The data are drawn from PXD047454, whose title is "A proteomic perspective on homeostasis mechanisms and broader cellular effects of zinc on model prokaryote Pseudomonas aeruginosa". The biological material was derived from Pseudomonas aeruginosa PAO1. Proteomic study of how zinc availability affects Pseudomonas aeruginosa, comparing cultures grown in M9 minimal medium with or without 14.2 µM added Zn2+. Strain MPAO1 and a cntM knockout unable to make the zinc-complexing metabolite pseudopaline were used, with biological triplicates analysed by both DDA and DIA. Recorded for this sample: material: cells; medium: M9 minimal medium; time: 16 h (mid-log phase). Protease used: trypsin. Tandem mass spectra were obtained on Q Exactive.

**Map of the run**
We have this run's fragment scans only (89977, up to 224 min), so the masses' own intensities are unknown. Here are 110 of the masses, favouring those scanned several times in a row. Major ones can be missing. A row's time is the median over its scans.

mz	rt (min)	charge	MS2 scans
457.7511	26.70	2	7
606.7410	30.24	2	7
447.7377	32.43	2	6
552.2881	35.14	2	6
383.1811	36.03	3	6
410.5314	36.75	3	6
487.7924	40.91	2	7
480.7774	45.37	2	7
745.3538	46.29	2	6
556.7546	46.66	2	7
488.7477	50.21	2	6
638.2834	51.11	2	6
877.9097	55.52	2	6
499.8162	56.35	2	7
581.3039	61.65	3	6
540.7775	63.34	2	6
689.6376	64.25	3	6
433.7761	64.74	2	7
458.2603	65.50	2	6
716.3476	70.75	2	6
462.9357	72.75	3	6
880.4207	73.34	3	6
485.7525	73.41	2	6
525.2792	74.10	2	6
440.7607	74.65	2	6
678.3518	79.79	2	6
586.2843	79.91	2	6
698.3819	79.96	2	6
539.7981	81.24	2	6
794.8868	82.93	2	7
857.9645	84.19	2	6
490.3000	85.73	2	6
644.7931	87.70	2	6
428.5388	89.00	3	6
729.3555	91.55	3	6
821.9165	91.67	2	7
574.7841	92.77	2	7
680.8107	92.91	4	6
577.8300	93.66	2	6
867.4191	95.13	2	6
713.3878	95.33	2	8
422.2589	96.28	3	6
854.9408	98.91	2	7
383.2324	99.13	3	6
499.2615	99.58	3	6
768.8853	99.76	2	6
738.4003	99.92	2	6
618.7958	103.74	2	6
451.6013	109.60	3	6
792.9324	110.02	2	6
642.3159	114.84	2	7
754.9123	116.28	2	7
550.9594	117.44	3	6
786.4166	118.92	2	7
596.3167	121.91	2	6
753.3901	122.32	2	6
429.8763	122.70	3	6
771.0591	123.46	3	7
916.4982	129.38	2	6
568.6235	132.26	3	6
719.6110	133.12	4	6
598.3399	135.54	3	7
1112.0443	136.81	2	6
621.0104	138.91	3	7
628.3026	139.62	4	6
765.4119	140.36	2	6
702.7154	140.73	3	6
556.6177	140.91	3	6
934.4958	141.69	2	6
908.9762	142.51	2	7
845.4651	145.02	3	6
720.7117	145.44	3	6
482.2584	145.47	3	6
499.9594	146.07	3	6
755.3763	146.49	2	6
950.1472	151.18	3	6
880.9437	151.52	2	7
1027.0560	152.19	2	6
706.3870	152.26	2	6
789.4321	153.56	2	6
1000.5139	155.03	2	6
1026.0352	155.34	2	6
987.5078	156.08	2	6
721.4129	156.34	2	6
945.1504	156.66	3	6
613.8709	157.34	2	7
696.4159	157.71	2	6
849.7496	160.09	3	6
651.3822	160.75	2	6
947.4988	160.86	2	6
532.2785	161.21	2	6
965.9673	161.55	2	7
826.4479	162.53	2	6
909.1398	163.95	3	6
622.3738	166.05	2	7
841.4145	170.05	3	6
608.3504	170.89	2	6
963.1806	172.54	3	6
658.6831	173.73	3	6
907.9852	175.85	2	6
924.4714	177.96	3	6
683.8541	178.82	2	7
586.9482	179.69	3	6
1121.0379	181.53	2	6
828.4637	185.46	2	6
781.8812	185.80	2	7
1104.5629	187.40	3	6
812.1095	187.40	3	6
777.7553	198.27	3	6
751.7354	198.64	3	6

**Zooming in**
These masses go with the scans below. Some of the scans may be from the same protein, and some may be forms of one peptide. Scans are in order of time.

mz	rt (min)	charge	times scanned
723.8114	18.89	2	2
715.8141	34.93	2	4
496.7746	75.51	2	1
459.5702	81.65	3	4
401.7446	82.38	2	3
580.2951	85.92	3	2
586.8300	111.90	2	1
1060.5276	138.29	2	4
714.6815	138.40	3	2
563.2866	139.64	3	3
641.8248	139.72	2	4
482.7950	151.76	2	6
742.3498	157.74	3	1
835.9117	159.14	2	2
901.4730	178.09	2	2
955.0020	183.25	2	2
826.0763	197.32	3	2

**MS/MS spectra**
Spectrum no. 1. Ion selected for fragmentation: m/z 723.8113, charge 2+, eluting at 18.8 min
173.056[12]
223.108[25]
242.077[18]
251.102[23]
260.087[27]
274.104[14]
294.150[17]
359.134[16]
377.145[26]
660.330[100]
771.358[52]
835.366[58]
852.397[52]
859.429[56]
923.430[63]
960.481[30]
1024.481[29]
Labelled peaks: 294.15 (y2); 852.40 (y8); 923.43 (y9); 1024.48 (y10); 173.06 (b2); 260.09 (b3); 660.33 (y7-64); 835.37 (y8-17); 859.43 (y9-64); 960.48 (y10-64); 242.08 (b3-18); 223.11 (int(SY-28)); 251.10 (int(SY))
Best hit: GDSYTAQGGTNTM(ox)K (fairly confident)
From: Pyruvate kinase (pykA, Q9HW72)

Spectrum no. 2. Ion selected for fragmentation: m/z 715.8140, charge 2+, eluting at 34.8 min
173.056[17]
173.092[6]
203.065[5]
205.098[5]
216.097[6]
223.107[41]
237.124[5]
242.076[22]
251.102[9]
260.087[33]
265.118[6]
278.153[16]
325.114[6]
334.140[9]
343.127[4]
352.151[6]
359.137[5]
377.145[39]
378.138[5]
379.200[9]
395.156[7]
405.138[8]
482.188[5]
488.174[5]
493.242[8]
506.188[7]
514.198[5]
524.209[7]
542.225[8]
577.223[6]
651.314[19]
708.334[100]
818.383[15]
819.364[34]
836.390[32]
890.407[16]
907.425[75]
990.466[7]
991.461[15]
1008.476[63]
Relative to scan 1, the neutral mass is about 15.99 Da lighter. Recurring here: that scan's b2 and b3. Moved by the same mass: that scan's y2 to 278.15, y8 to 836.39, y9 to 907.43, y10 to 1008.48.
Labelled peaks: 278.15 (y2); 379.20 (y3); 493.24 (y4); 651.31 (y6); 708.33 (y7); 836.39 (y8); 907.43 (y9); 1008.48 (y10); 173.06 (b2); 260.09 (b3); 818.38 (y8-18); 819.36 (y8-17); 890.41 (y9-17); 990.47 (y10-18); 991.46 (y10-17); 242.08 (b3-18); 405.14 (b4-18); 506.19 (b5-18); 577.22 (b6-18); 173.09 (int(TA)); 203.07 (int(DS)); 216.10 (int(TN)); 223.11 (int(SY-28)); 237.12 (int(YT-28)); 251.10 (int(SY)); 265.12 (int(YT)); 334.14 (int(SYT-18)); 352.15 (int(SYT))
Best hit: GDSYTAQGGTNTMK (confident)
From: Pyruvate kinase (pykA, Q9HW72)

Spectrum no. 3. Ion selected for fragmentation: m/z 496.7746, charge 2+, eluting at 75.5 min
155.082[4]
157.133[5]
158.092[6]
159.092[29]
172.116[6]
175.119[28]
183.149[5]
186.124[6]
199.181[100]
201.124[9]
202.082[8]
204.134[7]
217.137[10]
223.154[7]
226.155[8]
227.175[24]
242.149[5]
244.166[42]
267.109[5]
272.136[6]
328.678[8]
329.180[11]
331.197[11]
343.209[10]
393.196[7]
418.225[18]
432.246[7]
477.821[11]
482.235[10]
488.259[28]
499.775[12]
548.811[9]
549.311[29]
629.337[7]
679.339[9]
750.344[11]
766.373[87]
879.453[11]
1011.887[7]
Labelled peaks: 244.17 (y2); 331.20 (y3); 418.23 (y4); 679.34 (y6); 766.37 (y7); 879.45 (y8); 227.18 (b2); 226.16 (y2-18); 199.18 (a2); 488.26 (p-17^2); 201.12 (int(LS)); 202.08 (int(SN))
Best hit: LLSNFSSPK (confident)
From: SSD domain-containing protein (PA3079, Q9HZC9)

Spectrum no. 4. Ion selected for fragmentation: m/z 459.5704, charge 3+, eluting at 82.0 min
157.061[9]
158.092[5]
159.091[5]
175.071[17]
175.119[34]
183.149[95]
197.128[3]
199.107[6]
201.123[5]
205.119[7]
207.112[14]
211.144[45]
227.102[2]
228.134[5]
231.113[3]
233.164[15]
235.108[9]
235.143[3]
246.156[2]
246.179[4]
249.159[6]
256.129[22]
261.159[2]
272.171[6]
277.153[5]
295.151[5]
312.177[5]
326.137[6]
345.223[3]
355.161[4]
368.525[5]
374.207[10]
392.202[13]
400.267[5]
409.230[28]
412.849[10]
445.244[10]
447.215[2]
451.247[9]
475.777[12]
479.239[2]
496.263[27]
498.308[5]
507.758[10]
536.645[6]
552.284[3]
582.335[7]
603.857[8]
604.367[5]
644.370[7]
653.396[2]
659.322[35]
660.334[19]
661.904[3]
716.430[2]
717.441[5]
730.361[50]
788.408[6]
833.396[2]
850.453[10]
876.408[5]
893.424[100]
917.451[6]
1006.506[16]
Labelled peaks: 175.12 (y1); 312.18 (y2); 409.23 (y3); 205.12 (y3^2); 496.26 (y4); 659.32 (y5); 730.36 (y6); 893.42 (y7); 447.22 (y7^2); 1006.51 (y8); 552.28 (y9^2); 368.53 (y9^3); 175.07 (b2); 158.09 (y1-17); 295.15 (y2-17); 392.20 (y3-17); 479.24 (y4-17); 157.06 (b2-18); 256.13 (b3-18); 183.15 (int(PI-28)); 197.13 (int(VP)); 207.11 (int(YA-28)); 211.14 (int(PI)); 235.11 (int(YA)); 249.16 (int(IY-28)); 277.15 (int(IY)); 374.21 (int(PIY)); 445.24 (int(PIYA))
Best hit: SSVPIYAYSPHR (confident)
From: Pyruvate kinase (pykA, Q9HW72)

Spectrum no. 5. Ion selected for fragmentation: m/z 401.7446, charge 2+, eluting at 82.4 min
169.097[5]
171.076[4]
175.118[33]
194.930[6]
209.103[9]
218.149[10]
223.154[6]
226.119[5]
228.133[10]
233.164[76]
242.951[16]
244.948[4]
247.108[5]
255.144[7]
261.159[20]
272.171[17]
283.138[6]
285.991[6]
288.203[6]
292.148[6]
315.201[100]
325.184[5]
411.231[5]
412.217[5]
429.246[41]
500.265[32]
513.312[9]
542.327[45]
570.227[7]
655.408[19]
Labelled peaks: 218.15 (y2); 315.20 (y3); 429.25 (y4); 542.33 (y5); 655.41 (y6); 261.16 (b2); 411.23 (y4-18); 412.22 (y4-17); 233.16 (a2); 169.10 (int(PA)); 228.13 (int(IN)); 283.14 (int(NPA)); 325.18 (int(INP))
Best hit: FLINPAK (confident)
From: SSD domain-containing protein (PA3079, Q9HZC9)

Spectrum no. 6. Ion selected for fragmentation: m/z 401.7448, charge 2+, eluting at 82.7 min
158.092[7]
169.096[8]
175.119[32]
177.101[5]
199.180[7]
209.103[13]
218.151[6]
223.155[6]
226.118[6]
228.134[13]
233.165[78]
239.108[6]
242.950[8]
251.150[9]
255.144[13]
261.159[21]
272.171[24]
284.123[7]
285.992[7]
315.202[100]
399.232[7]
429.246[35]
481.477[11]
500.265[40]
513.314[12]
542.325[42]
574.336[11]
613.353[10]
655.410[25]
The same precursor as scan 5 and at about the same time. Shared peaks include scan 5's b2, y2, y3, y4, y5 and y6.
Labelled peaks: 218.15 (y2); 315.20 (y3); 429.25 (y4); 542.33 (y5); 655.41 (y6); 261.16 (b2); 233.17 (a2); 169.10 (int(PA)); 228.13 (int(IN))
Best hit: FLINPAK (confident)
From: SSD domain-containing protein (PA3079, Q9HZC9)

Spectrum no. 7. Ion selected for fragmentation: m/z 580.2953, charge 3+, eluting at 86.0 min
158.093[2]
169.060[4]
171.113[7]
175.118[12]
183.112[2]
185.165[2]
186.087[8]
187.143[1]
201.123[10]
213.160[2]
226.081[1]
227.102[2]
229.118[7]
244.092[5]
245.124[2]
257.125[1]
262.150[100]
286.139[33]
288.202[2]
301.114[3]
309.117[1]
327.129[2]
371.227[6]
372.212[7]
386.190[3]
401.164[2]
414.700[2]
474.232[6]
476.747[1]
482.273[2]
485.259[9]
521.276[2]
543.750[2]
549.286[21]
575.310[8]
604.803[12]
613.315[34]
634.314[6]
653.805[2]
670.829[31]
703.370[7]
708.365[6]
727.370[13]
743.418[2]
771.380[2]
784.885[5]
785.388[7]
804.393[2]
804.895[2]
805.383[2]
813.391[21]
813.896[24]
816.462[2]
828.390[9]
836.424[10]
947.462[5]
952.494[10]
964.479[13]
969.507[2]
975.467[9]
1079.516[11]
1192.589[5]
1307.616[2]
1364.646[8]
Labelled peaks: 175.12 (y1); 262.15 (y2); 474.23 (y4); 743.42 (y6); 372.21 (y6^2); 969.51 (y8); 485.26 (y8^2); 549.29 (y10^2); 613.32 (y11^2); 670.83 (y12^2); 727.37 (y13^2); 784.89 (y14^2); 813.39 (y15^2); 171.11 (b2); 286.14 (b3); 158.09 (y1-17); 245.12 (y2-17); 476.75 (y8-17^2); 604.80 (y11-17^2); 804.39 (y15-18^2); 186.09 (int(QG)); 201.12 (int(DL-28)); 227.10 (int(PE)); 229.12 (int(DL)); 244.09 (int(DQ)); 257.13 (int(QGA)); 301.11 (int(DQG)); 401.16 (int(GDLD)); 482.27 (int(LRPD)); 708.37 (int(PELRPD)); 785.39 (y14^2+i); 804.90 (y15-18^2+i); 813.90 (y15^2+i)
Best hit: IGDLDQGAPELRPDSR (confident)
From: SSD domain-containing protein (PA3079, Q9HZC9)

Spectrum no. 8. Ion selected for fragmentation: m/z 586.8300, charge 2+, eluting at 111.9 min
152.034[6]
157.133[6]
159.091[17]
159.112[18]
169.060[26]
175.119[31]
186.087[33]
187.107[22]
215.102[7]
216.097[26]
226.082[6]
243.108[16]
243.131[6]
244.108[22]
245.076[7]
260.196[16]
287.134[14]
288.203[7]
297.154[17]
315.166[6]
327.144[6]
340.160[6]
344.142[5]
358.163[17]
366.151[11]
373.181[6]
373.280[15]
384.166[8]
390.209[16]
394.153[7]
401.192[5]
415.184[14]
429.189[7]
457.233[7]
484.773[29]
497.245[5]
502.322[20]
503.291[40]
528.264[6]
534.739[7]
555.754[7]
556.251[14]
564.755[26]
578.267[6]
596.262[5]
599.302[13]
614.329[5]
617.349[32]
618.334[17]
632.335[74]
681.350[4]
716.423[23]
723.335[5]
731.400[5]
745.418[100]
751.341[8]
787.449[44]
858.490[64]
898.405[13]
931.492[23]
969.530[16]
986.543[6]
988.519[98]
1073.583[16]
Labelled peaks: 260.20 (y2); 373.28 (y3); 502.32 (y4); 617.35 (y5); 716.42 (y6); 787.45 (y7); 858.49 (y8); 986.54 (y9); 1073.58 (y10); 187.11 (b2); 315.17 (b3); 457.23 (b5); 969.53 (y9-17); 484.77 (y9-18^2); 297.15 (b3-18); 159.11 (a2); 287.13 (int(SQA)); 344.14 (int(VDE)); 358.16 (int(DEL)); 415.18 (int(AVDE))
Best hit: VSQAAVDELLK (confident)
From: Pyruvate kinase (pykA, Q9HW72)
Likely also present: GQGWIELSGAR/2 at m/z 587.30, with 175.12 (y1); 186.09 (b2); 243.11 (b3); 390.21 (y4); 429.19 (b4); 503.29 (y5); 632.34 (y6); 745.42 (y7); 931.49 (y8); 988.52 (y9)

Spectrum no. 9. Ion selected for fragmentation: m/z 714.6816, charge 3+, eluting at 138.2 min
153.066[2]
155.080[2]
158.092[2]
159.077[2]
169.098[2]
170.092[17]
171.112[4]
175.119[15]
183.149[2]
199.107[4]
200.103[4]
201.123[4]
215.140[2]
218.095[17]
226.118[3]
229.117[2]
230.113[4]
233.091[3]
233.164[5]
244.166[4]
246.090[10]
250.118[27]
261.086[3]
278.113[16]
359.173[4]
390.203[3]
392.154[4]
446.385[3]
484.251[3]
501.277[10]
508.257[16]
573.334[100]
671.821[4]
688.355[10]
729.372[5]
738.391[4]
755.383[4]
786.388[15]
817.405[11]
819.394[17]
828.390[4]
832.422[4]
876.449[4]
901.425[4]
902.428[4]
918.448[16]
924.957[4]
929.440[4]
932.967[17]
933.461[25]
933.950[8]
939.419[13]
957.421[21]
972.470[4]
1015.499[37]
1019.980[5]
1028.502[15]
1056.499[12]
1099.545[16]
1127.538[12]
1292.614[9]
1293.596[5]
Labelled peaks: 175.12 (y1); 573.33 (y5); 688.36 (y6); 817.41 (y7); 918.45 (y8); 1015.50 (y9); 508.26 (y9^2); 819.39 (y15^2); 932.97 (y17^2); 278.11 (b2); 392.15 (b3); 957.42 (b8); 1056.50 (b9); 1127.54 (b10); 158.09 (y1-17); 901.43 (y8-17); 261.09 (b2-17); 939.42 (b8-18); 250.12 (a2); 1028.50 (a9); 169.10 (int(AP)); 171.11 (int(VA)); 199.11 (int(PT)); 201.12 (int(SL)); 215.14 (int(LT)); 902.43 (y8-17+i); 933.46 (y17^2+i)
Best hit: NYNIESLTVAPTEDPTLSR, carrying a sodium ion in place of a proton (+21.982 Da) at an undetermined site (fairly confident)
From: Acetolactate synthase small subunit (ilvH, Q9HVA1)

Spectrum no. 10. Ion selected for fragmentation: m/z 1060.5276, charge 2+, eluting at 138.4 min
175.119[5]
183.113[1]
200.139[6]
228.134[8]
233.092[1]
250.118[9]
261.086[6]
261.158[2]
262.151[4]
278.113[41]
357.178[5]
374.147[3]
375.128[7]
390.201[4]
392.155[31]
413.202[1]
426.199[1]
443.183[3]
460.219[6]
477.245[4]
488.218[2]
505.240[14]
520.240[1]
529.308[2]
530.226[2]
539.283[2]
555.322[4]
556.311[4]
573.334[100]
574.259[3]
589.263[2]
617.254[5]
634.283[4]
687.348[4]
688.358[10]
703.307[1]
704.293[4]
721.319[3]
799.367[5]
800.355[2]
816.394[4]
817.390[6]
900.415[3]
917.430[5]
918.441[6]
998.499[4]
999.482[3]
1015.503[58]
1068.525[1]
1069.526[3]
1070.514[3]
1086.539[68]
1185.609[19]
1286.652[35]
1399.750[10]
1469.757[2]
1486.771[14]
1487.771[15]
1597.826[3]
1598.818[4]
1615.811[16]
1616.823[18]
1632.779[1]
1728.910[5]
Compared with scan 9, the neutral mass is about 21.98 Da lighter. The peaks in common include that scan's b2, b3, y1, y5, y6, y8 and y9.
Labelled peaks: 175.12 (y1); 262.15 (y2); 573.33 (y5); 688.36 (y6); 918.44 (y8); 1015.50 (y9); 1086.54 (y10); 1185.61 (y11); 1286.65 (y12); 1399.75 (y13); 1486.77 (y14); 1615.81 (y15); 1728.91 (y16); 278.11 (b2); 392.16 (b3); 505.24 (b4); 634.28 (b5); 721.32 (b6); 555.32 (y5-18); 556.31 (y5-17); 1068.53 (y10-18); 1469.76 (y14-17); 261.09 (b2-17); 374.15 (b3-18); 375.13 (b3-17); 488.22 (b4-17); 617.25 (b5-17); 703.31 (b6-18); 704.29 (b6-17); 816.39 (b7-18); 917.43 (b8-18); 250.12 (a2); 477.25 (a4); 200.14 (int(NI-28)); 228.13 (int(NI)); 357.18 (int(NIE)); 520.24 (int(YNIE)); 1487.77 (y14+i); 1616.82 (y15+i)
Best hit: NYNIESLTVAPTEDPTLSR (confident)
From: Acetolactate synthase small subunit (ilvH, Q9HVA1)

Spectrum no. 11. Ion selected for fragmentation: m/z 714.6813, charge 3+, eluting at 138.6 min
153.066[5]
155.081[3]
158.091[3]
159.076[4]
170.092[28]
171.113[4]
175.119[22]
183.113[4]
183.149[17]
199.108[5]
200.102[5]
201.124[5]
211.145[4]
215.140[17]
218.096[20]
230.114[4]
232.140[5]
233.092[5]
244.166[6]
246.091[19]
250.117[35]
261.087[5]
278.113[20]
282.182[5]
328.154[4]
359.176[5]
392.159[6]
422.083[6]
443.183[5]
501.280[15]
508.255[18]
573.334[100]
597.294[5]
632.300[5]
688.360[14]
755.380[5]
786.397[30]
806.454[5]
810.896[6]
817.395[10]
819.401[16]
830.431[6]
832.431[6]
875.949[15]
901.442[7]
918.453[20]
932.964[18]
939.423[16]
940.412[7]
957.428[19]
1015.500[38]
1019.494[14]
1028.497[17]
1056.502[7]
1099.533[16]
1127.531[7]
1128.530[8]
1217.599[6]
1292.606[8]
Same precursor as scan 9 and at about the same time. Shared peaks include scan 9's y5, y6, y7, y8, y9, y9^2, y15^2 and y17^2.
Labelled peaks: 175.12 (y1); 573.33 (y5); 688.36 (y6); 817.40 (y7); 918.45 (y8); 1015.50 (y9); 508.26 (y9^2); 819.40 (y15^2); 875.95 (y16^2); 932.96 (y17^2); 278.11 (b2); 392.16 (b3); 957.43 (b8); 1056.50 (b9); 1127.53 (b10); 158.09 (y1-17); 810.90 (y15-17^2); 261.09 (b2-17); 939.42 (b8-18); 940.41 (b8-17); 250.12 (a2); 1028.50 (a9); 1099.53 (a10); 171.11 (int(VA)); 183.11 (int(SL-18)); 199.11 (int(PT)); 201.12 (int(SL)); 215.14 (int(LT)); 1128.53 (b10+i)
Best hit: NYNIESLTVAPTEDPTLSR + a sodium ion in place of a proton (+21.982 Da) (site open) (fairly confident)
From: Acetolactate synthase small subunit (ilvH, Q9HVA1)

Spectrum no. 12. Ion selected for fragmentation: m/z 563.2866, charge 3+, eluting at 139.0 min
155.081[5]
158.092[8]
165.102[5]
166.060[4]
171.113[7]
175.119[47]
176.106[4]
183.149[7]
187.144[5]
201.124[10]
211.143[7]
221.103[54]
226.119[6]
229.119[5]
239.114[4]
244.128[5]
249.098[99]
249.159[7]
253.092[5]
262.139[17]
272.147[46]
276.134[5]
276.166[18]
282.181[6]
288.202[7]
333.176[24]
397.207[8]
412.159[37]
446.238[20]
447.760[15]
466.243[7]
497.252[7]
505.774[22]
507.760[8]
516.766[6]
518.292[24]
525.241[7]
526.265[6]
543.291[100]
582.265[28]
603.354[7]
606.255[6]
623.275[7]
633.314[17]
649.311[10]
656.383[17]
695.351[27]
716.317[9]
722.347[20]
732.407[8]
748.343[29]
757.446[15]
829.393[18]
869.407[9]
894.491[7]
Labelled peaks: 175.12 (y1); 446.24 (y4); 543.29 (y5); 272.15 (y5^2); 656.38 (y6); 623.28 (b5); 722.35 (b6); 869.41 (b7); 158.09 (y1-17); 526.27 (y5-17); 606.26 (b5-17)
Best hit: QIHDEVFYIPGVDR (confident)
From: SSD domain-containing protein (PA3079, Q9HZC9)

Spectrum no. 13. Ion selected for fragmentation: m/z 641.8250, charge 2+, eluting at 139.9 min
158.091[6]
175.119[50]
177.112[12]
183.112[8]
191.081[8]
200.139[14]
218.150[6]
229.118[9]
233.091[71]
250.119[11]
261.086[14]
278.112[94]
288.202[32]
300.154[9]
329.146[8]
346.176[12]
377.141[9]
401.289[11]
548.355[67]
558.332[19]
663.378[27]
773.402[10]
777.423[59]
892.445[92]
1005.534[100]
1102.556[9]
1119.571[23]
Labelled peaks: 175.12 (y1); 288.20 (y2); 401.29 (y3); 548.36 (y4); 663.38 (y5); 777.42 (y6); 892.45 (y7); 1005.53 (y8); 1119.57 (y9); 278.11 (b2); 158.09 (y1-17); 1102.56 (y9-17); 261.09 (b2-17); 250.12 (a2); 229.12 (int(LD)); 377.14 (int(NDF))
Best hit: YNLDNDFIIR (confident)
From: SSD domain-containing protein (PA3079, Q9HZC9)

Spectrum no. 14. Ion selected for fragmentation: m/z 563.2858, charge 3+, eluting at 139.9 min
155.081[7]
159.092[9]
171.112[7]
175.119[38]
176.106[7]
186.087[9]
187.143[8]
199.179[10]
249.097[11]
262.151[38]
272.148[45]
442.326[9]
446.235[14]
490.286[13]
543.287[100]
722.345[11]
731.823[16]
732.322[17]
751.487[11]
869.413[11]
Same precursor as scan 12. Shared peaks include scan 12's b6, b7, y1, y4, y5 and y5^2.
Labelled peaks: 175.12 (y1); 446.24 (y4); 543.29 (y5); 272.15 (y5^2); 722.35 (b6); 869.41 (b7); 155.08 (int(PG))
Best hit: QIHDEVFYIPGVDR (fairly confident)
From: SSD domain-containing protein (PA3079, Q9HZC9)

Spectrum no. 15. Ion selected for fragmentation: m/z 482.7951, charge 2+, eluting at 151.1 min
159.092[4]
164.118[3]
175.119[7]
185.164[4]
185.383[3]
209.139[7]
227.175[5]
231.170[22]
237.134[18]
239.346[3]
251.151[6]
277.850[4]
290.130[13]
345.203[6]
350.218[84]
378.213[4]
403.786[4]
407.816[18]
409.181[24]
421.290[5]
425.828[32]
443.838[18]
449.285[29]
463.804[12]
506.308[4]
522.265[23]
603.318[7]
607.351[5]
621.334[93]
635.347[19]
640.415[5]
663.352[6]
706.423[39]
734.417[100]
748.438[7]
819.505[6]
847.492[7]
Labelled peaks: 231.17 (y2); 350.22 (b3); 449.29 (b4); 506.31 (b5); 621.33 (b6); 734.42 (b7); 847.49 (b8); 603.32 (b6-18); 185.16 (a2); 421.29 (a4); 706.42 (a7); 819.51 (a8); 209.14 (int(HV-28)); 227.18 (int(LL)); 237.13 (int(HV)); 251.15 (int(LH)); 409.18 (int(HVGD))
Best hit: VLHVGDLLV (confident)
From: Pyruvate kinase (pykA, Q9HW72)

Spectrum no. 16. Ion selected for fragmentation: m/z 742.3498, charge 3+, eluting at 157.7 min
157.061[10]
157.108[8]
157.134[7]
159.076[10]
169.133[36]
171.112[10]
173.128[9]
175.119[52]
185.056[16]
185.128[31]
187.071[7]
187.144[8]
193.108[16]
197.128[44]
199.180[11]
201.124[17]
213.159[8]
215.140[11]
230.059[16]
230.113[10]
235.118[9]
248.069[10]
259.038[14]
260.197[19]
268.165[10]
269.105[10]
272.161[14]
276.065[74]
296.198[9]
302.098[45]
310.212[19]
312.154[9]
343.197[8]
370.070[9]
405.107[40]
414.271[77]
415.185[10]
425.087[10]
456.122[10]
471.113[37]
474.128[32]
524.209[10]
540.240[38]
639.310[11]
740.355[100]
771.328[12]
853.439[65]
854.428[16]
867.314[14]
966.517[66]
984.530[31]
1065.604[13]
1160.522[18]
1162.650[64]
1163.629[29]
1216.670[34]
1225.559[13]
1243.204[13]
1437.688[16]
Labelled peaks: 260.20 (y2); 414.27 (y4); 984.53 (y9); 276.07 (b2); 405.11 (b3); 966.52 (y9-18); 474.13 (b4-18); 771.33 (b7-18); 248.07 (a2); 268.17 (int(PGI)); 272.16 (int(SIA)); 343.20 (int(ALAS))
Best hit: C(cam)DESIALASMYTANHFPGIK (fairly confident)
From: Pyruvate kinase (pykA, Q9HW72)

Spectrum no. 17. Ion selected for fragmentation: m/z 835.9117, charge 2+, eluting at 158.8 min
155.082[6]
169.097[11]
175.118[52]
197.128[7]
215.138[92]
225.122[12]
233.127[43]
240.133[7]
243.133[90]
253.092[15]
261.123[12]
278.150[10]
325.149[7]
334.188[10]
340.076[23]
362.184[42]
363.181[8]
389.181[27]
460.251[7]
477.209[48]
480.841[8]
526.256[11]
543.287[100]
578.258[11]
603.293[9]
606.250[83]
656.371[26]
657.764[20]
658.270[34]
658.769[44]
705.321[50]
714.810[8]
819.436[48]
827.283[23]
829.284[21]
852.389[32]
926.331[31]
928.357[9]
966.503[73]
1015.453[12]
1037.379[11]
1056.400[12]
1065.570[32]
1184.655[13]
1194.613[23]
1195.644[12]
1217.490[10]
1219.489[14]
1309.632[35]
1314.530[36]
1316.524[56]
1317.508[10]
Relative to scan 14, the neutral mass is about 17.03 Da lighter. Shared peaks include scan 14's y1 and y5. Moved by the same mass: scan 14's b6 to 705.32, b7 to 852.39.
Labelled peaks: 175.12 (y1); 543.29 (y5); 656.37 (y6); 819.44 (y7); 966.50 (y8); 1065.57 (y9); 1194.61 (y10); 1309.63 (y11); 225.12 (b2); 362.18 (b3); 477.21 (b4); 606.25 (b5); 705.32 (b6); 852.39 (b7); 1015.45 (b8); 526.26 (y5-17); 197.13 (a2); 334.19 (a3); 578.26 (a5); 155.08 (int(PG)); 253.09 (int(HD))
Best hit: (pyro)-QIHDEVFYIPGVDR (confident)
From: SSD domain-containing protein (PA3079, Q9HZC9)

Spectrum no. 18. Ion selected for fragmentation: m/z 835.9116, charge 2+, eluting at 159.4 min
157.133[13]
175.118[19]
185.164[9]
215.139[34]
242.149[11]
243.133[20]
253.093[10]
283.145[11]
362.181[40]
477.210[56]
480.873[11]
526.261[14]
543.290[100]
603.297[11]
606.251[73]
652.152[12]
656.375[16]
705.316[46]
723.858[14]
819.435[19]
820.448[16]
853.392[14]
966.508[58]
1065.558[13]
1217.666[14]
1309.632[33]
The same precursor as scan 17. Shared peaks include scan 17's b6, y1, y5, y6, y7, y8, y9 and y11.
Labelled peaks: 175.12 (y1); 543.29 (y5); 656.38 (y6); 819.44 (y7); 966.51 (y8); 1065.56 (y9); 1309.63 (y11); 723.86 (y12^2); 362.18 (b3); 477.21 (b4); 606.25 (b5); 705.32 (b6); 526.26 (y5-17); 253.09 (int(HD))
Best hit: (pyro)-QIHDEVFYIPGVDR (confident)
From: SSD domain-containing protein (PA3079, Q9HZC9)

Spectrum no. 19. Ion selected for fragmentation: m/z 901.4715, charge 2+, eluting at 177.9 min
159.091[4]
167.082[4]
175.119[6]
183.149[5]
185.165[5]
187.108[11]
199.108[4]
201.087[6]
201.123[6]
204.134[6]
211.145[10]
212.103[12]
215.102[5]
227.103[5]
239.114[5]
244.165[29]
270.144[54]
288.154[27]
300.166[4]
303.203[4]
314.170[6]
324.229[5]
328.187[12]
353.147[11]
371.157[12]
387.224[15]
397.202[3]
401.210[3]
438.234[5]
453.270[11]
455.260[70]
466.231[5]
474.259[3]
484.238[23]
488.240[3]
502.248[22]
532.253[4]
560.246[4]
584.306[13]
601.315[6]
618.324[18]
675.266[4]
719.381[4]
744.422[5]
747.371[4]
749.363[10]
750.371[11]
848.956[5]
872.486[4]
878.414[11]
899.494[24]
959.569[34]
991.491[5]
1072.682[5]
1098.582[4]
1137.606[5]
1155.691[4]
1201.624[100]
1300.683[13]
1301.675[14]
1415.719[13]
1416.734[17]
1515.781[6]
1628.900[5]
Labelled peaks: 244.17 (y2); 455.26 (y4); 618.32 (y5); 749.36 (y6); 878.41 (y7); 991.49 (y8); 1201.62 (y10); 1300.68 (y11); 1415.72 (y12); 288.15 (b3); 387.22 (b4); 502.25 (b5); 601.32 (b6); 438.23 (y4-17); 848.96 (y15-18^2); 270.14 (b3-18); 484.24 (b5-18); 183.15 (int(PL-28)); 187.11 (int(VD-28)); 201.12 (int(SI)); 211.15 (int(PL)); 212.10 (int(PN)); 215.10 (int(VD)); 314.17 (int(VDV)); 324.23 (int(PLL)); 328.19 (int(IVD)); 453.27 (int(PLLE)); 584.31 (int(PLLEM)); 747.37 (int(PLLEMY)); 1301.68 (y11+i); 1416.73 (y12+i)
Best hit: SSIVDVPLLEMYPNPK (confident)
From: SSD domain-containing protein (PA3079, Q9HZC9)

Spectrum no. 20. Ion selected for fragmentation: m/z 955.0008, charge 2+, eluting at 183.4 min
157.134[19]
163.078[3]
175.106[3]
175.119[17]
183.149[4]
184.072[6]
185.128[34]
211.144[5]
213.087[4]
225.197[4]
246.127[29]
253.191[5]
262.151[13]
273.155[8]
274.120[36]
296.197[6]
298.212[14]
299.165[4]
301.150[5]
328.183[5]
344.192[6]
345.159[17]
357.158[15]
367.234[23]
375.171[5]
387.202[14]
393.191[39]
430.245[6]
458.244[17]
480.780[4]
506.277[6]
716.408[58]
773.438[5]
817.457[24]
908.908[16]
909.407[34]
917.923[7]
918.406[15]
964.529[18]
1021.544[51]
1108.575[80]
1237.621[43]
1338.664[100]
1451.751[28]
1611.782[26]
Labelled peaks: 175.12 (y1); 262.15 (y2); 393.19 (y3); 506.28 (y4); 716.41 (y6); 817.46 (y7); 964.53 (y8); 1021.54 (y9); 1108.58 (y10); 1237.62 (y11); 1338.66 (y12); 1451.75 (y13); 1611.78 (y14); 185.13 (b2); 298.21 (b3); 458.24 (b4); 157.13 (a2); 430.25 (a4); 183.15 (int(PL-28)); 211.14 (int(PL)); 246.13 (int(IC(cam)-28)); 274.12 (int(IC(cam))); 357.16 (int(C(cam)LT-18)); 375.17 (int(C(cam)LT)); 387.20 (int(IIC(cam)))
Best hit: AIIC(cam)LTESGFTPLIMSR (confident)
From: Pyruvate kinase (pykA, Q9HW72)

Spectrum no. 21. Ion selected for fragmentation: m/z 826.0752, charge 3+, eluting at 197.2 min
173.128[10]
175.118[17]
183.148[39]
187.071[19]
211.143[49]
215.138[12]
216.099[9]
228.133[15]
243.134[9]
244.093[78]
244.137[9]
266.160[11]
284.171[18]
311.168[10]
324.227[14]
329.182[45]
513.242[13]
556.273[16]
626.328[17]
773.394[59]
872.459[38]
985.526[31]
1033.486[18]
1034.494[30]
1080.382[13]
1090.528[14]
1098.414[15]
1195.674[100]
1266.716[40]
Labelled peaks: 284.17 (y2); 513.24 (y4); 626.33 (y5); 773.39 (y6); 872.46 (y7); 1195.67 (y10); 1266.72 (y11); 187.07 (b2); 244.09 (b3); 266.16 (y2-18); 1080.38 (b10-17); 216.10 (a3); 183.15 (int(PL-28)); 211.14 (int(PL)); 228.13 (int(LN)); 324.23 (int(PLL))
Best hit: ADGLYNTDC(cam)SLAPLLVFLNDHK (fairly confident)
From: SSD domain-containing protein (PA3079, Q9HZC9)

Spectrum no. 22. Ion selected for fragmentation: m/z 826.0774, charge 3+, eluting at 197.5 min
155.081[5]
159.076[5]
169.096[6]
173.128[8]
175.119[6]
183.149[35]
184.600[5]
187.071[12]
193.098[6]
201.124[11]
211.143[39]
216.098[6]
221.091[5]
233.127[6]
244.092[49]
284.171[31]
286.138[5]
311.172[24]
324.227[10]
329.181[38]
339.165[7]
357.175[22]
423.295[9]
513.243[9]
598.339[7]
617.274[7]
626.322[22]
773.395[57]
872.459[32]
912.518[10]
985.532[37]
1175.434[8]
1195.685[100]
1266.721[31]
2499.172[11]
The same precursor as scan 21 and at about the same time. The peaks in common include that scan's b3, y2, y4, y5, y6, y7, y10 and y11.
Labelled peaks: 284.17 (y2); 513.24 (y4); 626.32 (y5); 773.40 (y6); 872.46 (y7); 985.53 (y8); 1195.69 (y10); 598.34 (y10^2); 1266.72 (y11); 187.07 (b2); 244.09 (b3); 357.18 (b4); 339.17 (b4-18); 159.08 (a2); 216.10 (a3); 329.18 (a4); 169.10 (int(AP)); 173.13 (int(SL-28)); 183.15 (int(PL-28)); 201.12 (int(SL)); 211.14 (int(PL)); 286.14 (int(DGL)); 324.23 (int(PLL)); 423.30 (int(PLLV))
Best hit: ADGLYNTDC(cam)SLAPLLVFLNDHK (confident)
From: SSD domain-containing protein (PA3079, Q9HZC9)

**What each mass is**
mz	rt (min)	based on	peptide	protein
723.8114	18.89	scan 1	GDSYTAQGGTNTM(ox)K	pykA
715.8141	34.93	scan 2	GDSYTAQGGTNTMK	pykA
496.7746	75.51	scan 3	LLSNFSSPK	SSD domain-containing protein (Q9HZC9)
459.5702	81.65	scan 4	SSVPIYAYSPHR	pykA
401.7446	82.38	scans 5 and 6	FLINPAK	SSD domain-containing protein (Q9HZC9)
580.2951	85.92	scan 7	IGDLDQGAPELRPDSR	SSD domain-containing protein (Q9HZC9)
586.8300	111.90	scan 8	VSQAAVDELLK	pykA
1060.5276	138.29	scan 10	NYNIESLTVAPTEDPTLSR	ilvH
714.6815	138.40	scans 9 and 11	NYNIESLTVAPTEDPTLSR with a sodium ion in place of a proton (+21.982 Da) (unlocalised)	ilvH
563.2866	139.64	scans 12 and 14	QIHDEVFYIPGVDR	SSD domain-containing protein (Q9HZC9)
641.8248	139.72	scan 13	YNLDNDFIIR	SSD domain-containing protein (Q9HZC9)
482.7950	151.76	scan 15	VLHVGDLLV	pykA
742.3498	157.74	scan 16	C(cam)DESIALASMYTANHFPGIK	pykA
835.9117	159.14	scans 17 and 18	(pyro)-QIHDEVFYIPGVDR	SSD domain-containing protein (Q9HZC9)
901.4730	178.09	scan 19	SSIVDVPLLEMYPNPK	SSD domain-containing protein (Q9HZC9)
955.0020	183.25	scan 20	AIIC(cam)LTESGFTPLIMSR	pykA
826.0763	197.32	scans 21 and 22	ADGLYNTDC(cam)SLAPLLVFLNDHK	SSD domain-containing protein (Q9HZC9)

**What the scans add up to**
- Scans 1, 2, 4, 8, 15, 16 and 20: 6 peptides of Pyruvate kinase (pykA, Q9HW72). These scans cover residues 359-395, 398-409, 436-446 and 461-483 of its 483 residues.
- Scans 3, 5, 6, 7, 12, 13, 14, 17, 18, 19, 21 and 22: 7 peptides of SSD domain-containing protein (PA3079, Q9HZC9). These scans cover residues 100-113, 174-189, 417-425, 450-475, 558-579 and 776-782 of its 793 residues.